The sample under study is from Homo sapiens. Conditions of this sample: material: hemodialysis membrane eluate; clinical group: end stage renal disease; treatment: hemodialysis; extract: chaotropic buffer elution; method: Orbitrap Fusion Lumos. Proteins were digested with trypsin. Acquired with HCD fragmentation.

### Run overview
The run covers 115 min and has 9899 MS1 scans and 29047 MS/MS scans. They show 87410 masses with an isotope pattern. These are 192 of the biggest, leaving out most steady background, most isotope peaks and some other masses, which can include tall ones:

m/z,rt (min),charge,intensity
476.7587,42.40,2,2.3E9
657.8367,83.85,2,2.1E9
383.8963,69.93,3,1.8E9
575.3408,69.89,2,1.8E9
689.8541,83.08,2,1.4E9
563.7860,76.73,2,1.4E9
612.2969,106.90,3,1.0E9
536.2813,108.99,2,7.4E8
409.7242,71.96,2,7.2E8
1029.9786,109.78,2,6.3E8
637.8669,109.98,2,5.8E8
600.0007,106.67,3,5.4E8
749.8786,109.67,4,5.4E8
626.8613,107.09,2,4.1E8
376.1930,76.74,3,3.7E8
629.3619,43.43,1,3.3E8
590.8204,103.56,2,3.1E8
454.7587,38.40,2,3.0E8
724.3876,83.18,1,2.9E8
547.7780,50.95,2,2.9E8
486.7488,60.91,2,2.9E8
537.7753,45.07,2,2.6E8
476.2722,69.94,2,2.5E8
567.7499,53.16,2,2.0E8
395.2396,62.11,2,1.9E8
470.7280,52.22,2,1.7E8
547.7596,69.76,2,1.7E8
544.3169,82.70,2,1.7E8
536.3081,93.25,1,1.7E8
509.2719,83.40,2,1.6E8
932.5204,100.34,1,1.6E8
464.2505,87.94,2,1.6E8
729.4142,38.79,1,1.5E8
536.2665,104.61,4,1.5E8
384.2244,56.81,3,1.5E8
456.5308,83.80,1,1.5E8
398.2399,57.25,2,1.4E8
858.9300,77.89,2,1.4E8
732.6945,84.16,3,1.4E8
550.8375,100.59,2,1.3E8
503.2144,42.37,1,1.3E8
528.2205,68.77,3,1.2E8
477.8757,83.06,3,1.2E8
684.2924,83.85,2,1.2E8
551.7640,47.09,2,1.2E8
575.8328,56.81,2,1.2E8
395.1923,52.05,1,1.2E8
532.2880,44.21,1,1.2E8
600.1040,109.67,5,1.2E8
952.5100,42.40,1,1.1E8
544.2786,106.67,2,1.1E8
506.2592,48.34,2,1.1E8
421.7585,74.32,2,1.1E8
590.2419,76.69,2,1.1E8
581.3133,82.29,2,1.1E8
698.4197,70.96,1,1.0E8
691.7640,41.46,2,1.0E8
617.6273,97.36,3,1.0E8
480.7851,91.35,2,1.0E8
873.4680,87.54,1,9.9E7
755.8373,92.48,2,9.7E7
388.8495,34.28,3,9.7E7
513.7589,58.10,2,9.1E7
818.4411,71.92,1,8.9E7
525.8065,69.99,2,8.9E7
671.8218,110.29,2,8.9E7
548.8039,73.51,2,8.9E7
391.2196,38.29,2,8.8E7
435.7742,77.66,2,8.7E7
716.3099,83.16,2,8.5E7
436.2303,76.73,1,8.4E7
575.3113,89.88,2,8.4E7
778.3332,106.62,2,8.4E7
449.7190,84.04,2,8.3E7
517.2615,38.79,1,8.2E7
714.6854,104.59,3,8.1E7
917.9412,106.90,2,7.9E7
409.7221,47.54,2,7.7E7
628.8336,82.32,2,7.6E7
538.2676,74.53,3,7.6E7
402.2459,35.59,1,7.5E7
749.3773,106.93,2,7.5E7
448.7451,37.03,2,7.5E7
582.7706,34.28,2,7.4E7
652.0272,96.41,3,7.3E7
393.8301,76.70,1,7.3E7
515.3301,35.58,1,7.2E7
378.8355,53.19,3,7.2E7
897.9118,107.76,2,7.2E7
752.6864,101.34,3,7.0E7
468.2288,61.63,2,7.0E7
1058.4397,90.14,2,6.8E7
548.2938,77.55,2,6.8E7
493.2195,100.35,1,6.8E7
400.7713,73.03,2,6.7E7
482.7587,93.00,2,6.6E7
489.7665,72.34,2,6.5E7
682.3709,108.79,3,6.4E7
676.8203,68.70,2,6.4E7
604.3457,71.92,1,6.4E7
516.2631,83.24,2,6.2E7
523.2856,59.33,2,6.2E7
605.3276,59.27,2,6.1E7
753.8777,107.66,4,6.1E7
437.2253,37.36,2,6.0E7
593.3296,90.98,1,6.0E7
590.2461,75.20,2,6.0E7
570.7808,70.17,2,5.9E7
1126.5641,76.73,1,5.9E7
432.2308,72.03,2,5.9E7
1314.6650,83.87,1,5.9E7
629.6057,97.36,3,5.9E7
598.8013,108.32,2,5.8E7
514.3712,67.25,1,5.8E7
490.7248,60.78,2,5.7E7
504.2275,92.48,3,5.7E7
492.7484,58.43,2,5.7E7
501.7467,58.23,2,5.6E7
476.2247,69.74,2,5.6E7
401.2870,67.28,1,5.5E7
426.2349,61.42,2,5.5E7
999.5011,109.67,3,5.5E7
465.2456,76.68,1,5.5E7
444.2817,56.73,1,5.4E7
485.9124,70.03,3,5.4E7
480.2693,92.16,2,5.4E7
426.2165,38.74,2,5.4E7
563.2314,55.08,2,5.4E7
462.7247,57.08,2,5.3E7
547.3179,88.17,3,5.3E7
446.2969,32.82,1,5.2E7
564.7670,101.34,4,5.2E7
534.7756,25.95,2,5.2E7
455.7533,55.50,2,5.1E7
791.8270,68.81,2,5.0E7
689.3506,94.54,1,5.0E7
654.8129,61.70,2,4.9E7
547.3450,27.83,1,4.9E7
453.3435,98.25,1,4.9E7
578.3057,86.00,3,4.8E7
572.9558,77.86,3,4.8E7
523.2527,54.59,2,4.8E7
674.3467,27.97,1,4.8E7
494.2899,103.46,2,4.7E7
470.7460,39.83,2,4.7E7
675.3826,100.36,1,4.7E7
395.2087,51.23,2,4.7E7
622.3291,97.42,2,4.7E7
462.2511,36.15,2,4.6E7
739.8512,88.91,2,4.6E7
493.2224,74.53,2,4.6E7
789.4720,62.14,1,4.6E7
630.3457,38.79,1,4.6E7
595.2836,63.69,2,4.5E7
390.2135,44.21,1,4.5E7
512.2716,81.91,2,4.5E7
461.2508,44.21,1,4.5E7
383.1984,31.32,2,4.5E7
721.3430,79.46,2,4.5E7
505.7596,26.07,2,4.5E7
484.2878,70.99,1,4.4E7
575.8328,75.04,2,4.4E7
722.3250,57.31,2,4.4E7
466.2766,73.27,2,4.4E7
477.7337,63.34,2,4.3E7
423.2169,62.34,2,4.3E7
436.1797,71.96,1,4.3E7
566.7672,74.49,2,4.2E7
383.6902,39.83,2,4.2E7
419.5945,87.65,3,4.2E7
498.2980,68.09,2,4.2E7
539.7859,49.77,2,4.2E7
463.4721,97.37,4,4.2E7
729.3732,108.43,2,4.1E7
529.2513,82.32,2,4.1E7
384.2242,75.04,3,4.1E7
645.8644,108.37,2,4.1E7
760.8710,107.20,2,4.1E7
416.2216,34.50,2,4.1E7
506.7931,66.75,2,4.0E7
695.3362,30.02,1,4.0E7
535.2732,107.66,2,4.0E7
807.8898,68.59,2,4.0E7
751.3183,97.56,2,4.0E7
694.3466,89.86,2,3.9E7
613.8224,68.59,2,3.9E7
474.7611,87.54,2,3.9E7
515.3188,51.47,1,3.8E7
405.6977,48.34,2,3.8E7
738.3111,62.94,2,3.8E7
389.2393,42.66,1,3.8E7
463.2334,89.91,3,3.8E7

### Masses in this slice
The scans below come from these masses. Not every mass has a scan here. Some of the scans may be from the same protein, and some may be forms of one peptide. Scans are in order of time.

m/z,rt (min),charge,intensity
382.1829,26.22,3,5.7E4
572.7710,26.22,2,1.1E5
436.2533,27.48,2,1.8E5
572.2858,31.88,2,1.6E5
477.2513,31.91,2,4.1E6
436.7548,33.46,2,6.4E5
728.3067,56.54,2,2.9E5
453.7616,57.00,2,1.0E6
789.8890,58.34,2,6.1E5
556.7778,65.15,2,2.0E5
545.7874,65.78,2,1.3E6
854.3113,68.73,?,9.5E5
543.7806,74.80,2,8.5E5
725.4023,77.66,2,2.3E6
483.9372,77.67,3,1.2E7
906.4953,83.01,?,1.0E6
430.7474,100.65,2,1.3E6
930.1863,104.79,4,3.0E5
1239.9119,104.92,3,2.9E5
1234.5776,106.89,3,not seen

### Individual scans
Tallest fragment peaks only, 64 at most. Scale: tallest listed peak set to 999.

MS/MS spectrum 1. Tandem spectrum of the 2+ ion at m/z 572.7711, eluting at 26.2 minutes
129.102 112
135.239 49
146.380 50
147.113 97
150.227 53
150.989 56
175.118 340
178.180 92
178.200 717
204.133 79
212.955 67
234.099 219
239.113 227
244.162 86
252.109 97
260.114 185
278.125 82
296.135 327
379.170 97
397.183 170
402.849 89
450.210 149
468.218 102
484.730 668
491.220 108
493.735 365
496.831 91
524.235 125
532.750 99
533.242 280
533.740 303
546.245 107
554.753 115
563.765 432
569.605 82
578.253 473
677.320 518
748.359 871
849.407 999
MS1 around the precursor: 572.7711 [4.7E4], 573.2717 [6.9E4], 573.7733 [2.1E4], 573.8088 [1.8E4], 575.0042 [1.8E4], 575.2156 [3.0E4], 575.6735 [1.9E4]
Assignments: 175.118 = y(1), 491.220 = y(4), 578.253 = y(5), 677.320 = y(6), 748.359 = y(7), 849.407 = y(8), 493.735 = y(9) 2+, 296.135 = b(3), 397.183 = b(4), 468.218 = b(5), 484.730 = y(9)-H2O 2+, 278.125 = b(3)-H2O, 379.170 = b(4)-H2O, 450.210 = b(5)-H2O, 563.765 = prec-H2O 2+, 239.113 = internal TH
Proposed peptides: {"GTHTAVSSNDR": "high, 99%"}

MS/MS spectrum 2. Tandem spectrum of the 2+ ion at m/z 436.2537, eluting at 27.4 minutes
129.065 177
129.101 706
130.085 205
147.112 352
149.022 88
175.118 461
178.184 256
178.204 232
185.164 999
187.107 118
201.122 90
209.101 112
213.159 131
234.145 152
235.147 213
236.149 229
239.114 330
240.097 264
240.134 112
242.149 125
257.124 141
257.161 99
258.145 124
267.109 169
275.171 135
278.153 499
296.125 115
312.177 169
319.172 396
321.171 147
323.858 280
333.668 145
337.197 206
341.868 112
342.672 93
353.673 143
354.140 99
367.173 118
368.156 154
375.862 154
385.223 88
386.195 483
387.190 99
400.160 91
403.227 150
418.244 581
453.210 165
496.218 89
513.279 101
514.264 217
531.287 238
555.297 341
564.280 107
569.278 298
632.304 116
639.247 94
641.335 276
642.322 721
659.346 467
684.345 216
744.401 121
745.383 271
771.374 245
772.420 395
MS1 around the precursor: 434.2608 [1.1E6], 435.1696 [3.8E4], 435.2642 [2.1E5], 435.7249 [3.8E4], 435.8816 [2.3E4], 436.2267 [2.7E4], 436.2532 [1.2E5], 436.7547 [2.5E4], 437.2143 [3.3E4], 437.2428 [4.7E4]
Assignments: 147.112 = y(1), 275.171 = y(2), 403.227 = y(3), 531.287 = y(4), 659.346 = y(5), 772.420 = y(6), 213.159 = b(2), 129.101 = y(1)-H2O, 130.085 = y(1)-NH3, 257.161 = y(2)-H2O, 258.145 = y(2)-NH3, 513.279 = y(4)-H2O, 514.264 = y(4)-NH3, 642.322 = y(5)-NH3, 185.164 = a(2)
Proposed peptides: {"VLQQQQK": "high, 99%"}

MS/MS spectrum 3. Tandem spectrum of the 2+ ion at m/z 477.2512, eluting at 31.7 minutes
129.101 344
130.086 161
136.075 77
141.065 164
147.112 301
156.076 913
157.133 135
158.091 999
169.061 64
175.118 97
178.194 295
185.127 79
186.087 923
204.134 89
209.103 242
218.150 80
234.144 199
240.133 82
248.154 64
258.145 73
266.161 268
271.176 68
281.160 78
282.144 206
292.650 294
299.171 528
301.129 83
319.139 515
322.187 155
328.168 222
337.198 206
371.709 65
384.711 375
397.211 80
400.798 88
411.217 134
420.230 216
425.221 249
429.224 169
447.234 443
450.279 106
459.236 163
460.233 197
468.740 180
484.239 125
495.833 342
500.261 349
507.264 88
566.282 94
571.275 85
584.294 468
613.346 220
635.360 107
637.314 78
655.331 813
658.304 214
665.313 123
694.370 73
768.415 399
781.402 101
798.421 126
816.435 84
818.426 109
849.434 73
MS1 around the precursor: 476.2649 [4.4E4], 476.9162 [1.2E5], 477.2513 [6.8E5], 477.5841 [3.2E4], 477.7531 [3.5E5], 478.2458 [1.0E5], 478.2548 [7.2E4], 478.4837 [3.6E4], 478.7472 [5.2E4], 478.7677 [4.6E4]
Assignments: 156.076 = y(1), 319.139 = y(2), 447.234 = y(3), 584.294 = y(4), 292.650 = y(4) 2+, 655.331 = y(5), 328.168 = y(5) 2+, 768.415 = y(6), 384.711 = y(6) 2+, 420.230 = y(7) 2+, 186.087 = b(2), 299.171 = b(3), 507.264 = b(5), 635.360 = b(6), 798.421 = b(7), 301.129 = y(2)-H2O, 429.224 = y(3)-H2O, 566.282 = y(4)-H2O, 169.061 = b(2)-NH3, 281.160 = b(3)-H2O, 282.144 = b(3)-NH3, 781.402 = b(7)-NH3, 158.091 = a(2), 271.176 = a(3), 468.740 = prec-NH3 2+, 157.133 = internal AL-CO, 185.127 = internal AL, 209.103 = internal AH, 266.161 = internal HK, 322.187 = internal LAH, 337.198 = internal AHK, 450.279 = internal LAHK, 500.261 = internal AHKY, 136.075 = Y immonium
Proposed peptides: {"NALAHKYH": "high, 99%"}

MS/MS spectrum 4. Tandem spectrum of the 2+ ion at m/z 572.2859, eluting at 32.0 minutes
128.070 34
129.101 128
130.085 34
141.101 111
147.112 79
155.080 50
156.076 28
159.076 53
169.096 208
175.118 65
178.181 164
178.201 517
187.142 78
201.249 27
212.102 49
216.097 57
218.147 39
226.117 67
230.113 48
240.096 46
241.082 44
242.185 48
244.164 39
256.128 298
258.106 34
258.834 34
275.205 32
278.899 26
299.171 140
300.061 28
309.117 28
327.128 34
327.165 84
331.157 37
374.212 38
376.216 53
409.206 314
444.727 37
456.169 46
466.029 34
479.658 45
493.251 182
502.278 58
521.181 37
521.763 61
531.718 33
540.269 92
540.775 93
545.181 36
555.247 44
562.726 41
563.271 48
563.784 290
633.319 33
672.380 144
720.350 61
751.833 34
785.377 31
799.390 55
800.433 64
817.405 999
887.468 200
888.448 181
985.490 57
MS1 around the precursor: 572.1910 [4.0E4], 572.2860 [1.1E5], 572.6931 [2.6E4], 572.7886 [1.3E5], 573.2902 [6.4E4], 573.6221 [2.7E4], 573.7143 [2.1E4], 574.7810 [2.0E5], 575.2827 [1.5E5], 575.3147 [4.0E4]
Assignments: 147.112 = y(1), 376.216 = y(4), 633.319 = y(6), 720.350 = y(7), 817.405 = y(8), 409.206 = y(8) 2+, 888.448 = y(9), 444.727 = y(9) 2+, 985.490 = y(10), 493.251 = y(10) 2+, 521.763 = y(11) 2+, 159.076 = b(2), 256.128 = b(3), 327.165 = b(4), 129.101 = y(1)-H2O, 130.085 = y(1)-NH3, 799.390 = y(8)-H2O, 299.171 = a(4), 563.271 = prec-H2O 2+, 141.101 = internal PA-CO, 155.080 = internal GP, 169.096 = internal PA, 212.102 = internal AGT-H2O, 216.097 = internal SQ, 226.117 = internal GPA, 230.113 = internal AGT, 240.096 = internal QE-H2O, 258.106 = internal QE
Proposed peptides: {"TGPAPSQEAGTK": "high, 99%"}

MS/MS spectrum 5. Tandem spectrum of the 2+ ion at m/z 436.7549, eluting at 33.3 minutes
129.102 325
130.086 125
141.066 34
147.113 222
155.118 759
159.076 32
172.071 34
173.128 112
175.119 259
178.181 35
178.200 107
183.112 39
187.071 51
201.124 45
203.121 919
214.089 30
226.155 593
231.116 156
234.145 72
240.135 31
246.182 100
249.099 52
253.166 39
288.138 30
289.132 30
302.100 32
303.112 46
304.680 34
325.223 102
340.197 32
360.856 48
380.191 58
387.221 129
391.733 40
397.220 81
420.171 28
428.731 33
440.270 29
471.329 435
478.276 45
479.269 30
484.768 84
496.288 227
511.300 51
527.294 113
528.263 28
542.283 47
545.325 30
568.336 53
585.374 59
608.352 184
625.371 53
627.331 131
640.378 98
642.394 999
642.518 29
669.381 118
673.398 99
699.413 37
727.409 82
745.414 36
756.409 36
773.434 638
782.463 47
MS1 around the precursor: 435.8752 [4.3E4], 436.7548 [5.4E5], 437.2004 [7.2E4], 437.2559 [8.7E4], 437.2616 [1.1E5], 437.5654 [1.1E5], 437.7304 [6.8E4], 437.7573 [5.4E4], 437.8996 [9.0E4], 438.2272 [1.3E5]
Assignments: 147.113 = y(1), 246.182 = y(2), 471.329 = y(4), 585.374 = y(5), 642.394 = y(6), 773.434 = y(7), 387.221 = y(7) 2+, 231.116 = b(2), 288.138 = b(3), 627.331 = b(6), 129.102 = y(1)-H2O, 130.086 = y(1)-NH3, 625.371 = y(6)-NH3, 756.409 = y(7)-NH3, 203.121 = a(2), 172.071 = internal GN, 226.155 = internal PK, 303.112 = internal MGN, 325.223 = internal PKV, 340.197 = internal NPK, 397.220 = internal GNPK
Proposed peptides: {"VMGNPKVK": "high, 99%"}

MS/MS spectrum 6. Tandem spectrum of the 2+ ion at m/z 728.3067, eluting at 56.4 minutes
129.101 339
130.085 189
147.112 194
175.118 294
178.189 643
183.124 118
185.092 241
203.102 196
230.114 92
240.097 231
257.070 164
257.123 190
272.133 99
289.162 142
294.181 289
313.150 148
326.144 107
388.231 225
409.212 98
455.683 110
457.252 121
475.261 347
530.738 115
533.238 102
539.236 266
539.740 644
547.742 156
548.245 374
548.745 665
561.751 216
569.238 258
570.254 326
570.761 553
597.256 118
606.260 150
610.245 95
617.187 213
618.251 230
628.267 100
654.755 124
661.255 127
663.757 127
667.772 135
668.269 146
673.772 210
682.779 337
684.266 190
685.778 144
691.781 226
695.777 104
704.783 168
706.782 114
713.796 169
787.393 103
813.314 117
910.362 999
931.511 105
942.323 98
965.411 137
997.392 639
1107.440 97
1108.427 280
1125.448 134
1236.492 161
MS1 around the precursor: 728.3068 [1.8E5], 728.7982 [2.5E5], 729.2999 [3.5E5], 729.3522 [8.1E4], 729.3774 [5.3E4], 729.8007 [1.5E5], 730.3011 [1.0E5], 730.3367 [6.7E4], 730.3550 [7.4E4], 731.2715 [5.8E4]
Assignments: 147.112 = y(1), 294.181 = y(2), 409.212 = y(3), 569.238 = y(4), 684.266 = y(5), 813.314 = y(6), 910.362 = y(7), 455.683 = y(7) 2+, 997.392 = y(8), 1125.448 = y(9), 203.102 = b(2), 129.101 = y(1)-H2O, 130.085 = y(1)-NH3, 1107.440 = y(9)-H2O, 1108.427 = y(9)-NH3, 1236.492 = y(10)-NH3, 618.251 = y(10)-H2O 2+, 185.092 = b(2)-H2O, 313.150 = b(3)-H2O, 617.187 = internal PEDC(cam)D
Proposed peptides: {"TTQQSPEDC(cam)DFK": "high, 99%"}

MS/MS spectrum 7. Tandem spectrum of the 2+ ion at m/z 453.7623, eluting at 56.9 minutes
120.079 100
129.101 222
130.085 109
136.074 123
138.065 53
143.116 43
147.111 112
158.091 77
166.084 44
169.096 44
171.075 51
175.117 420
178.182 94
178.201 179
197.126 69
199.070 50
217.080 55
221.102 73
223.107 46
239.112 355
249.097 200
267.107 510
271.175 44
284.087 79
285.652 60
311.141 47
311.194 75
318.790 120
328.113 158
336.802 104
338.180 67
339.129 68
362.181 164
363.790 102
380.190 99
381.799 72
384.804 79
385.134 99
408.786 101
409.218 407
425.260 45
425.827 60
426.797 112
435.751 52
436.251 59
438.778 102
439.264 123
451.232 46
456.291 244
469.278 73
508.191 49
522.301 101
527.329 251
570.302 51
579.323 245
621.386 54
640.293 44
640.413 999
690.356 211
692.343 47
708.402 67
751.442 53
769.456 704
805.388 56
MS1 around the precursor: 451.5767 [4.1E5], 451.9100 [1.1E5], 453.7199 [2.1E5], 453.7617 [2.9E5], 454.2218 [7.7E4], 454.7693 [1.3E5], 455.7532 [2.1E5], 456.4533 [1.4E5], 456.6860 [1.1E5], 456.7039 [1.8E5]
Assignments: 175.117 = y(1), 456.291 = y(4), 527.329 = y(5), 640.413 = y(6), 769.456 = y(7), 267.107 = b(2), 380.190 = b(3), 451.232 = b(4), 158.091 = y(1)-NH3, 271.175 = y(2)-NH3, 439.264 = y(4)-NH3, 751.442 = y(7)-H2O, 249.097 = b(2)-H2O, 362.181 = b(3)-H2O, 239.112 = a(2), 169.096 = internal AP
Proposed peptides: {"HELAPALR": "high, 99%"}

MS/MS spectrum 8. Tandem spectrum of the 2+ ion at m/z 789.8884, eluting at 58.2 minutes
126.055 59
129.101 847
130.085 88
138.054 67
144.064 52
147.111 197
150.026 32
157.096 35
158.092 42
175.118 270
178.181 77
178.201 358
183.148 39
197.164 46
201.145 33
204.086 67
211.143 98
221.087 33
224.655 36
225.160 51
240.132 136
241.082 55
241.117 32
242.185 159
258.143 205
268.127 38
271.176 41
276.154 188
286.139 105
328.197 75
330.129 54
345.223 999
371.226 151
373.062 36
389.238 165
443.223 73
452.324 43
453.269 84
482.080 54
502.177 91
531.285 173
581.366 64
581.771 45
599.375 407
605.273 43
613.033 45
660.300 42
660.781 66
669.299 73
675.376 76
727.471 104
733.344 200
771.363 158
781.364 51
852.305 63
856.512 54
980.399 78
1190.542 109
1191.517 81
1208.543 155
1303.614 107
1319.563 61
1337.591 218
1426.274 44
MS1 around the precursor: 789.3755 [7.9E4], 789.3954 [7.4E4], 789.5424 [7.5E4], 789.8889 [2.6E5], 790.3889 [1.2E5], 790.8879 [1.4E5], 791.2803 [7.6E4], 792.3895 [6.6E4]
Assignments: 147.111 = y(1), 276.154 = y(2), 389.238 = y(3), 1208.543 = y(9), 258.143 = b(2), 371.226 = b(3), 1190.542 = b(9), 1303.614 = b(10), 129.101 = y(1)-H2O, 130.085 = y(1)-NH3, 1191.517 = y(9)-NH3, 240.132 = b(2)-H2O, 241.117 = b(2)-NH3, 781.364 = prec-NH3 2+
Proposed peptides: {"KELWIAEC(cam)C(cam)IEK": "medium, 70%"}

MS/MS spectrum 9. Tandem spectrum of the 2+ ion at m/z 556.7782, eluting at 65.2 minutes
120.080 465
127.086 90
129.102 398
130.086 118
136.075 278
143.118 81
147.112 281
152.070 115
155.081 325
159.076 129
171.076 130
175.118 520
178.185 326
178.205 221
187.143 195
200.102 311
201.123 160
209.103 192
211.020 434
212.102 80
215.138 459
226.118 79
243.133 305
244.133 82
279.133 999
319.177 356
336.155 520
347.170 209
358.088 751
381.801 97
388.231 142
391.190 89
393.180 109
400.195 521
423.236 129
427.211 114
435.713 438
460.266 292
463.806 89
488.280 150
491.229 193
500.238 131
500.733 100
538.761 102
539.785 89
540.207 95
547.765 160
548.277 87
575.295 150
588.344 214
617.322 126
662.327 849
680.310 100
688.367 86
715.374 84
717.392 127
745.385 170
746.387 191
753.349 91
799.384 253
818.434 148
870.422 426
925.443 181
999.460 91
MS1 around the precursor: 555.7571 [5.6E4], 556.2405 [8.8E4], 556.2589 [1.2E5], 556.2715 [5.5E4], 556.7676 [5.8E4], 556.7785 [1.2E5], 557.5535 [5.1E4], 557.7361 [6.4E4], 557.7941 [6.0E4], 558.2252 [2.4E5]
Assignments: 175.118 = y(1), 460.266 = y(3), 575.295 = y(4), 662.327 = y(5), 799.384 = y(6), 400.195 = y(6) 2+, 870.422 = y(7), 435.713 = y(7) 2+, 999.460 = y(8), 500.238 = y(8) 2+, 243.133 = b(2), 226.118 = b(4) 2+, 391.190 = y(6)-H2O 2+, 491.229 = y(8)-H2O 2+, 215.138 = a(2), 547.765 = prec-H2O 2+
Proposed peptides: {"LEAHSDWVR": "high, 99%"}

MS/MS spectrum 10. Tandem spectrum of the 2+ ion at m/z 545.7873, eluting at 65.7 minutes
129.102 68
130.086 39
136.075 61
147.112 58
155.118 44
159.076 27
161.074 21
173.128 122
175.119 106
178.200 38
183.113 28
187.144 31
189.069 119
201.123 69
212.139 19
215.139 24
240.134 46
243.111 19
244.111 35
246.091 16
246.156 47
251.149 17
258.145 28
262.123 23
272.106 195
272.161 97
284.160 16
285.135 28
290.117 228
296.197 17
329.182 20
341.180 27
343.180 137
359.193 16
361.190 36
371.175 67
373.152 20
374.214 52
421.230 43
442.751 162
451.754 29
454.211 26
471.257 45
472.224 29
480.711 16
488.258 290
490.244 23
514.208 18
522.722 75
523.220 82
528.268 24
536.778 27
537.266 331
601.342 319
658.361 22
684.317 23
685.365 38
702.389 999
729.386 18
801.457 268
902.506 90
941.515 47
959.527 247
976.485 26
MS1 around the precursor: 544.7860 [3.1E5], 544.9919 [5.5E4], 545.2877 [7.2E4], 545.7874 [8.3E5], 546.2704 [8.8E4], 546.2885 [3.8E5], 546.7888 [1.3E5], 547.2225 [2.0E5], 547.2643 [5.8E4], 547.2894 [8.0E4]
Assignments: 175.119 = y(1), 246.156 = y(2), 374.214 = y(3), 488.258 = y(4), 601.342 = y(5), 702.389 = y(6), 801.457 = y(7), 902.506 = y(8), 451.754 = y(8) 2+, 959.527 = y(9), 189.069 = b(2), 290.117 = b(3), 685.365 = y(6)-NH3, 442.751 = y(8)-H2O 2+, 941.515 = y(9)-H2O, 471.257 = y(9)-H2O 2+, 272.106 = b(3)-H2O, 371.175 = b(4)-H2O, 472.224 = b(5)-H2O, 161.074 = a(2), 262.123 = a(3), 536.778 = prec-H2O 2+, 159.076 = internal GT, 173.128 = internal TV-CO, 183.113 = internal TV-H2O, 187.144 = internal TL-CO, 201.123 = internal TV, 215.139 = internal TL, 240.134 = internal GTV-H2O, 243.111 = internal NQ, 258.145 = internal GTV, 329.182 = internal TLN, 359.193 = internal GTVT
Proposed peptides: {"MGTVTLNQAR": "high, 99%"}

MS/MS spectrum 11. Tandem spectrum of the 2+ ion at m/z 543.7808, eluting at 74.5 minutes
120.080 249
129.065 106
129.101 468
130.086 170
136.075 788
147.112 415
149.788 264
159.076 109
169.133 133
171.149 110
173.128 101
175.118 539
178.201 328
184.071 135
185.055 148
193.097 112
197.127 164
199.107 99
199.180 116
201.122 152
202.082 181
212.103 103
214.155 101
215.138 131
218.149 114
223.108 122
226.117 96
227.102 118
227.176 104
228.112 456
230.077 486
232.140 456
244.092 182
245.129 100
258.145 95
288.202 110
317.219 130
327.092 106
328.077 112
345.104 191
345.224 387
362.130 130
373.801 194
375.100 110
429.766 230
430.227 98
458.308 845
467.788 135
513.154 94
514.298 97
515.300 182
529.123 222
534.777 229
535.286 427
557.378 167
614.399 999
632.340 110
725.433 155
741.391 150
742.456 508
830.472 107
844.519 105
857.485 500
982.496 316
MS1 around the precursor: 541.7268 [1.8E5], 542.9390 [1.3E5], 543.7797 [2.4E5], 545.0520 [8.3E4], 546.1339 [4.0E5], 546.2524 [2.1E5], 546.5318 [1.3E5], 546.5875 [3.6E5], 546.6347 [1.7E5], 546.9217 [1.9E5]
Assignments: 175.118 = y(1), 232.140 = y(2), 345.224 = y(3), 458.308 = y(4), 557.378 = y(5), 614.399 = y(6), 742.456 = y(7), 857.485 = y(8), 230.077 = b(2), 345.104 = b(3), 725.433 = y(7)-NH3, 327.092 = b(3)-H2O, 328.077 = b(3)-NH3, 513.154 = b(5)-NH3, 202.082 = a(2), 534.777 = prec-H2O 2+, 199.180 = internal LL-CO, 227.176 = internal LL, 244.092 = internal DQ
Proposed peptides: {"NDDQGVLLGR": "high, 99%"}

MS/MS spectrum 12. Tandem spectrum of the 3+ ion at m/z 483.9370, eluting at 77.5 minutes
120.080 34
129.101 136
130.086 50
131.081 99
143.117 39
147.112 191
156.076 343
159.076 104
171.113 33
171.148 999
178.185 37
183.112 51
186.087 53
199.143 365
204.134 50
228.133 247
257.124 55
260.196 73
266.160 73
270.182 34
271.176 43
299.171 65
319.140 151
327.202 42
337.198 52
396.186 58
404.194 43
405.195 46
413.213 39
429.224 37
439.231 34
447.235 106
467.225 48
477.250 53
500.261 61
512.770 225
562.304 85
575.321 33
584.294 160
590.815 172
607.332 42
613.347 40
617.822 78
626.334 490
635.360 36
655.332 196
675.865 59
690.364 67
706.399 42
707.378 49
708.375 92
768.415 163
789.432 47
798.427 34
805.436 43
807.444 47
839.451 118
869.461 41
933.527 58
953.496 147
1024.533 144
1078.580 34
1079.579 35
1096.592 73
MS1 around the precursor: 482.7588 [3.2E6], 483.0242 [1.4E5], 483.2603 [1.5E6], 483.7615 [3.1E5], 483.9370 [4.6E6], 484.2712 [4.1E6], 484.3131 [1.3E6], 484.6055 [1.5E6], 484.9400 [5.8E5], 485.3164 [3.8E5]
Relative to scan 3, this peptide measures about 496.30 Da heavier. The peaks in common include that scan's y(1), y(2), y(3), y(4), y(5) and y(6).
Assignments: 156.076 = y(1), 319.140 = y(2), 447.235 = y(3), 584.294 = y(4), 655.332 = y(5), 768.415 = y(6), 839.451 = y(7), 953.496 = y(8), 477.250 = y(8) 2+, 1024.533 = y(9), 512.770 = y(9) 2+, 562.304 = y(10) 2+, 590.815 = y(11) 2+, 626.334 = y(12) 2+, 675.865 = y(13) 2+, 199.143 = b(2), 270.182 = b(3), 327.202 = b(4), 429.224 = y(3)-H2O, 617.822 = y(12)-NH3 2+, 171.148 = a(2), 143.117 = internal VA-CO, 171.113 = internal VA, 186.087 = internal AN, 228.133 = internal VAG, 257.124 = internal ANA, 266.160 = internal HK, 299.171 = internal NAL, 337.198 = internal AHK, 500.261 = internal AHKY
Proposed peptides: {"VVAGVANALAHKYH": "high, 99%"}

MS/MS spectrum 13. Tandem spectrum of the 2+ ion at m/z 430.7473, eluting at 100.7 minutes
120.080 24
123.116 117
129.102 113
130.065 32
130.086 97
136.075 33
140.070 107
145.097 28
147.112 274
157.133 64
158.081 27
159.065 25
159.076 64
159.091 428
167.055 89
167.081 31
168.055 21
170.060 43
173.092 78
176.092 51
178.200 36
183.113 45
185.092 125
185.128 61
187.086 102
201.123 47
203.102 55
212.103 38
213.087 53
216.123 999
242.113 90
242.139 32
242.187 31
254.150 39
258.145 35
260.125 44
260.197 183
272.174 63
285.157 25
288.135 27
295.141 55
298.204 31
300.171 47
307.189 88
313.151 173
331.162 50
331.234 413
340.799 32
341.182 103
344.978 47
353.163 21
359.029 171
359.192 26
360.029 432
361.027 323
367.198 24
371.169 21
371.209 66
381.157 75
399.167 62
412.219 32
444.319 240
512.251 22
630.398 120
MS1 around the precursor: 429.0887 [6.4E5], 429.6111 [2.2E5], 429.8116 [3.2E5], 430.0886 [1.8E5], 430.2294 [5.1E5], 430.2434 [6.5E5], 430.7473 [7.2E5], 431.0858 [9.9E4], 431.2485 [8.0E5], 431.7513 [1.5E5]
Assignments: 147.112 = y(1), 260.197 = y(2), 331.234 = y(3), 444.319 = y(4), 630.398 = y(5), 129.102 = y(1)-H2O, 130.086 = y(1)-NH3, 242.187 = y(2)-H2O, 307.189 = y(5)-NH3 2+, 213.087 = b(2)-H2O, 399.167 = b(3)-H2O, 512.251 = b(4)-H2O, 203.102 = a(2), 371.209 = internal WIA, 159.091 = W immonium
Proposed peptides: {"ETWIALK": "high, 98%"}

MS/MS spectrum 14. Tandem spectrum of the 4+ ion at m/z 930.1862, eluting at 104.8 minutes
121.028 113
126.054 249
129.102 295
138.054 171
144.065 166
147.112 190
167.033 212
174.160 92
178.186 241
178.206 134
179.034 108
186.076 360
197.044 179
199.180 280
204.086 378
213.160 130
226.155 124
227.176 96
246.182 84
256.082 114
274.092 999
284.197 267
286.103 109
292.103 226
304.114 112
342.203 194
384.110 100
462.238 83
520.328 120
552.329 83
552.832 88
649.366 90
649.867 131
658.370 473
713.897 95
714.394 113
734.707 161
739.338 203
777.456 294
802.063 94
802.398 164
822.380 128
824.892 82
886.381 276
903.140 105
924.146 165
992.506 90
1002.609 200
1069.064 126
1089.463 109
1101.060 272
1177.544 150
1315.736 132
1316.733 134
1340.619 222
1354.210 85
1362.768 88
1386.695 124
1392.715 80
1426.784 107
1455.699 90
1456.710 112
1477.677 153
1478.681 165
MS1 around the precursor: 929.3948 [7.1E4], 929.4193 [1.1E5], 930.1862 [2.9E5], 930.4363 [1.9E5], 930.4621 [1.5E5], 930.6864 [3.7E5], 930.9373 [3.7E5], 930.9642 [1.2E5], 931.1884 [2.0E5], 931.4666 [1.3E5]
Assignments: none
Proposed peptides: no confident match

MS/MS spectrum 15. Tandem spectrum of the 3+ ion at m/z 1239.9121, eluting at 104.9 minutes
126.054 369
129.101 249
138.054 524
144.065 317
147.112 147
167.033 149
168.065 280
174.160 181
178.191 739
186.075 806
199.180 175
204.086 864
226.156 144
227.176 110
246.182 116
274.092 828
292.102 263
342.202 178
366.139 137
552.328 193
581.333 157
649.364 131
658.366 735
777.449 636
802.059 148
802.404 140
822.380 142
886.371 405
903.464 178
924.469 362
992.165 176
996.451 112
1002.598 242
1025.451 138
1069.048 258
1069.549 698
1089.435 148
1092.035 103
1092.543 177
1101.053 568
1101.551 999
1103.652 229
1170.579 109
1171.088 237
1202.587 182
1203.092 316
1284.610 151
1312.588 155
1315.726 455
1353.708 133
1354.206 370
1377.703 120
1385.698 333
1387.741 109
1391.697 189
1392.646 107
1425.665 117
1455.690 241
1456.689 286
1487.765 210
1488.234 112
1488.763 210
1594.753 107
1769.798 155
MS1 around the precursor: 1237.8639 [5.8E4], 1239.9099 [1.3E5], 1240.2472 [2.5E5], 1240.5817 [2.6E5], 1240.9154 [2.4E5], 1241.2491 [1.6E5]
Assignments: 147.112 = y(1), 246.182 = y(2), 581.333 = y(5), 777.449 = y(7), 1002.598 = y(9), 1103.652 = y(10), 552.328 = y(10) 2+, 1315.726 = y(12), 658.366 = y(12) 2+, 1487.765 = y(14), 1101.053 = y(20) 2+, 227.176 = b(2), 342.202 = b(3), 1455.690 = b(13), 129.101 = y(1)-H2O, 1069.048 = y(20)-CH4SO 2+, 1092.035 = y(20)-H2O 2+, 1092.543 = y(20)-NH3 2+, 649.364 = b(6)-H2O, 199.180 = a(2), 138.054 = HexNAc fragment, 144.065 = HexNAc fragment, 168.065 = HexNAc-2H2O, 186.075 = HexNAc-H2O, 204.086 = HexNAc, 274.092 = NeuAc-H2O, 292.102 = NeuAc, 366.139 = HexHexNAc, 1385.698 = Y0 2+, 226.156 = internal PK, 1101.551 = y(20) 2+ isotope, 1456.689 = b(13) isotope, 1488.763 = y(14) isotope
Proposed peptides: {"LLDLDPRPTM(ox)DGDPDTPKPVSFTVK with O-linked sugar of composition HexNAc1Hex1NeuAc2 (+947.323 Da) (unlocalised)": "fairly high, 90%"}

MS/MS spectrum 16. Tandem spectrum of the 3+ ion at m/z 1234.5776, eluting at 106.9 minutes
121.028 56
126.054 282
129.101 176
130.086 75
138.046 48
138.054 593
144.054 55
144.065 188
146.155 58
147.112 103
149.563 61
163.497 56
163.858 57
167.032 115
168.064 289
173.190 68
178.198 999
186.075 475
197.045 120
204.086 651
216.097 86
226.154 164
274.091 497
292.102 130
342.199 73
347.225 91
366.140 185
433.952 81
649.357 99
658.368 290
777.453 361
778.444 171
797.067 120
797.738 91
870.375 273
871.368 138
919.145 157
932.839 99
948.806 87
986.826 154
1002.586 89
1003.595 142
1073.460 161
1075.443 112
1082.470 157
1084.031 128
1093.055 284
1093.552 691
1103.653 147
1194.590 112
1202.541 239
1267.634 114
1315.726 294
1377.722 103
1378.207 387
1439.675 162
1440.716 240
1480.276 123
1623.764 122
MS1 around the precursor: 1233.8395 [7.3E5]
Assignments: none
Proposed peptides: no peptide assigned

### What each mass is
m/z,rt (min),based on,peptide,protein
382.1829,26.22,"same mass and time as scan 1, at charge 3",GTHTAVSSNDR,ERAP1
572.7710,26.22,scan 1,GTHTAVSSNDR,ERAP1
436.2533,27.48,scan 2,VLQQQQK,FHOD1
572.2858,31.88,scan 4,TGPAPSQEAGTK,TGM2
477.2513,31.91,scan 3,NALAHKYH,HBB (or a close relative)
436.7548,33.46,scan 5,VMGNPKVK,HBB (or a close relative)
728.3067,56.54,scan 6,TTQQSPEDC(cam)DFK,CAMP
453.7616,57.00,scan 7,HELAPALR,FHOD1
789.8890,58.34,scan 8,KELWIAEC(cam)C(cam)IEK (uncertain),"LRRC9, if the peptide is right"
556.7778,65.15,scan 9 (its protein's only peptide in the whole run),LEAHSDWVR,SEC13 (rests on one peptide)
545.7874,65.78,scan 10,MGTVTLNQAR,CAMP
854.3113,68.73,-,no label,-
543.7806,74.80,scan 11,NDDQGVLLGR,TGM2
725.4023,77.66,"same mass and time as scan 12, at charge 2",VVAGVANALAHKYH,HBB (or a close relative)
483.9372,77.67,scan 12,VVAGVANALAHKYH,HBB (or a close relative)
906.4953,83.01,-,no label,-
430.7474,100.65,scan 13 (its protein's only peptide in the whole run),ETWIALK,C3orf85 (rests on one peptide)
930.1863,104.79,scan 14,no label,-
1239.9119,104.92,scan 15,LLDLDPRPTM(ox)DGDPDTPKPVSFTVK with O-linked sugar of composition HexNAc1Hex1NeuAc2 (+947.323 Da); the site is not settled,CAMP
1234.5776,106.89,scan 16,no label,-

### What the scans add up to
- Scans 2 and 7: 2 peptides of FH1/FH2 domain-containing protein 1 (FHOD1, Q9Y613). These scans cover residues 919-926 and 994-1000 of its 1164 residues.
- Scans 3, 5 and 12: 3 peptides of Hemoglobin subunit beta (HBB, P68871). These scans cover residues 55-62 and 134-147 of its 147 residues. Each could also come from a close relative.
- Scans 4 and 11: 2 peptides of Protein-glutamine gamma-glutamyltransferase 2 (TGM2, P21980). These scans cover residues 63-74 and 231-240 of its 687 residues.
- Scans 6, 10 and 15: 3 peptides of Cathelicidin antimicrobial peptide (CAMP, P49913). These scans cover residues 58-82, 89-100 and 109-118 of its 170 residues.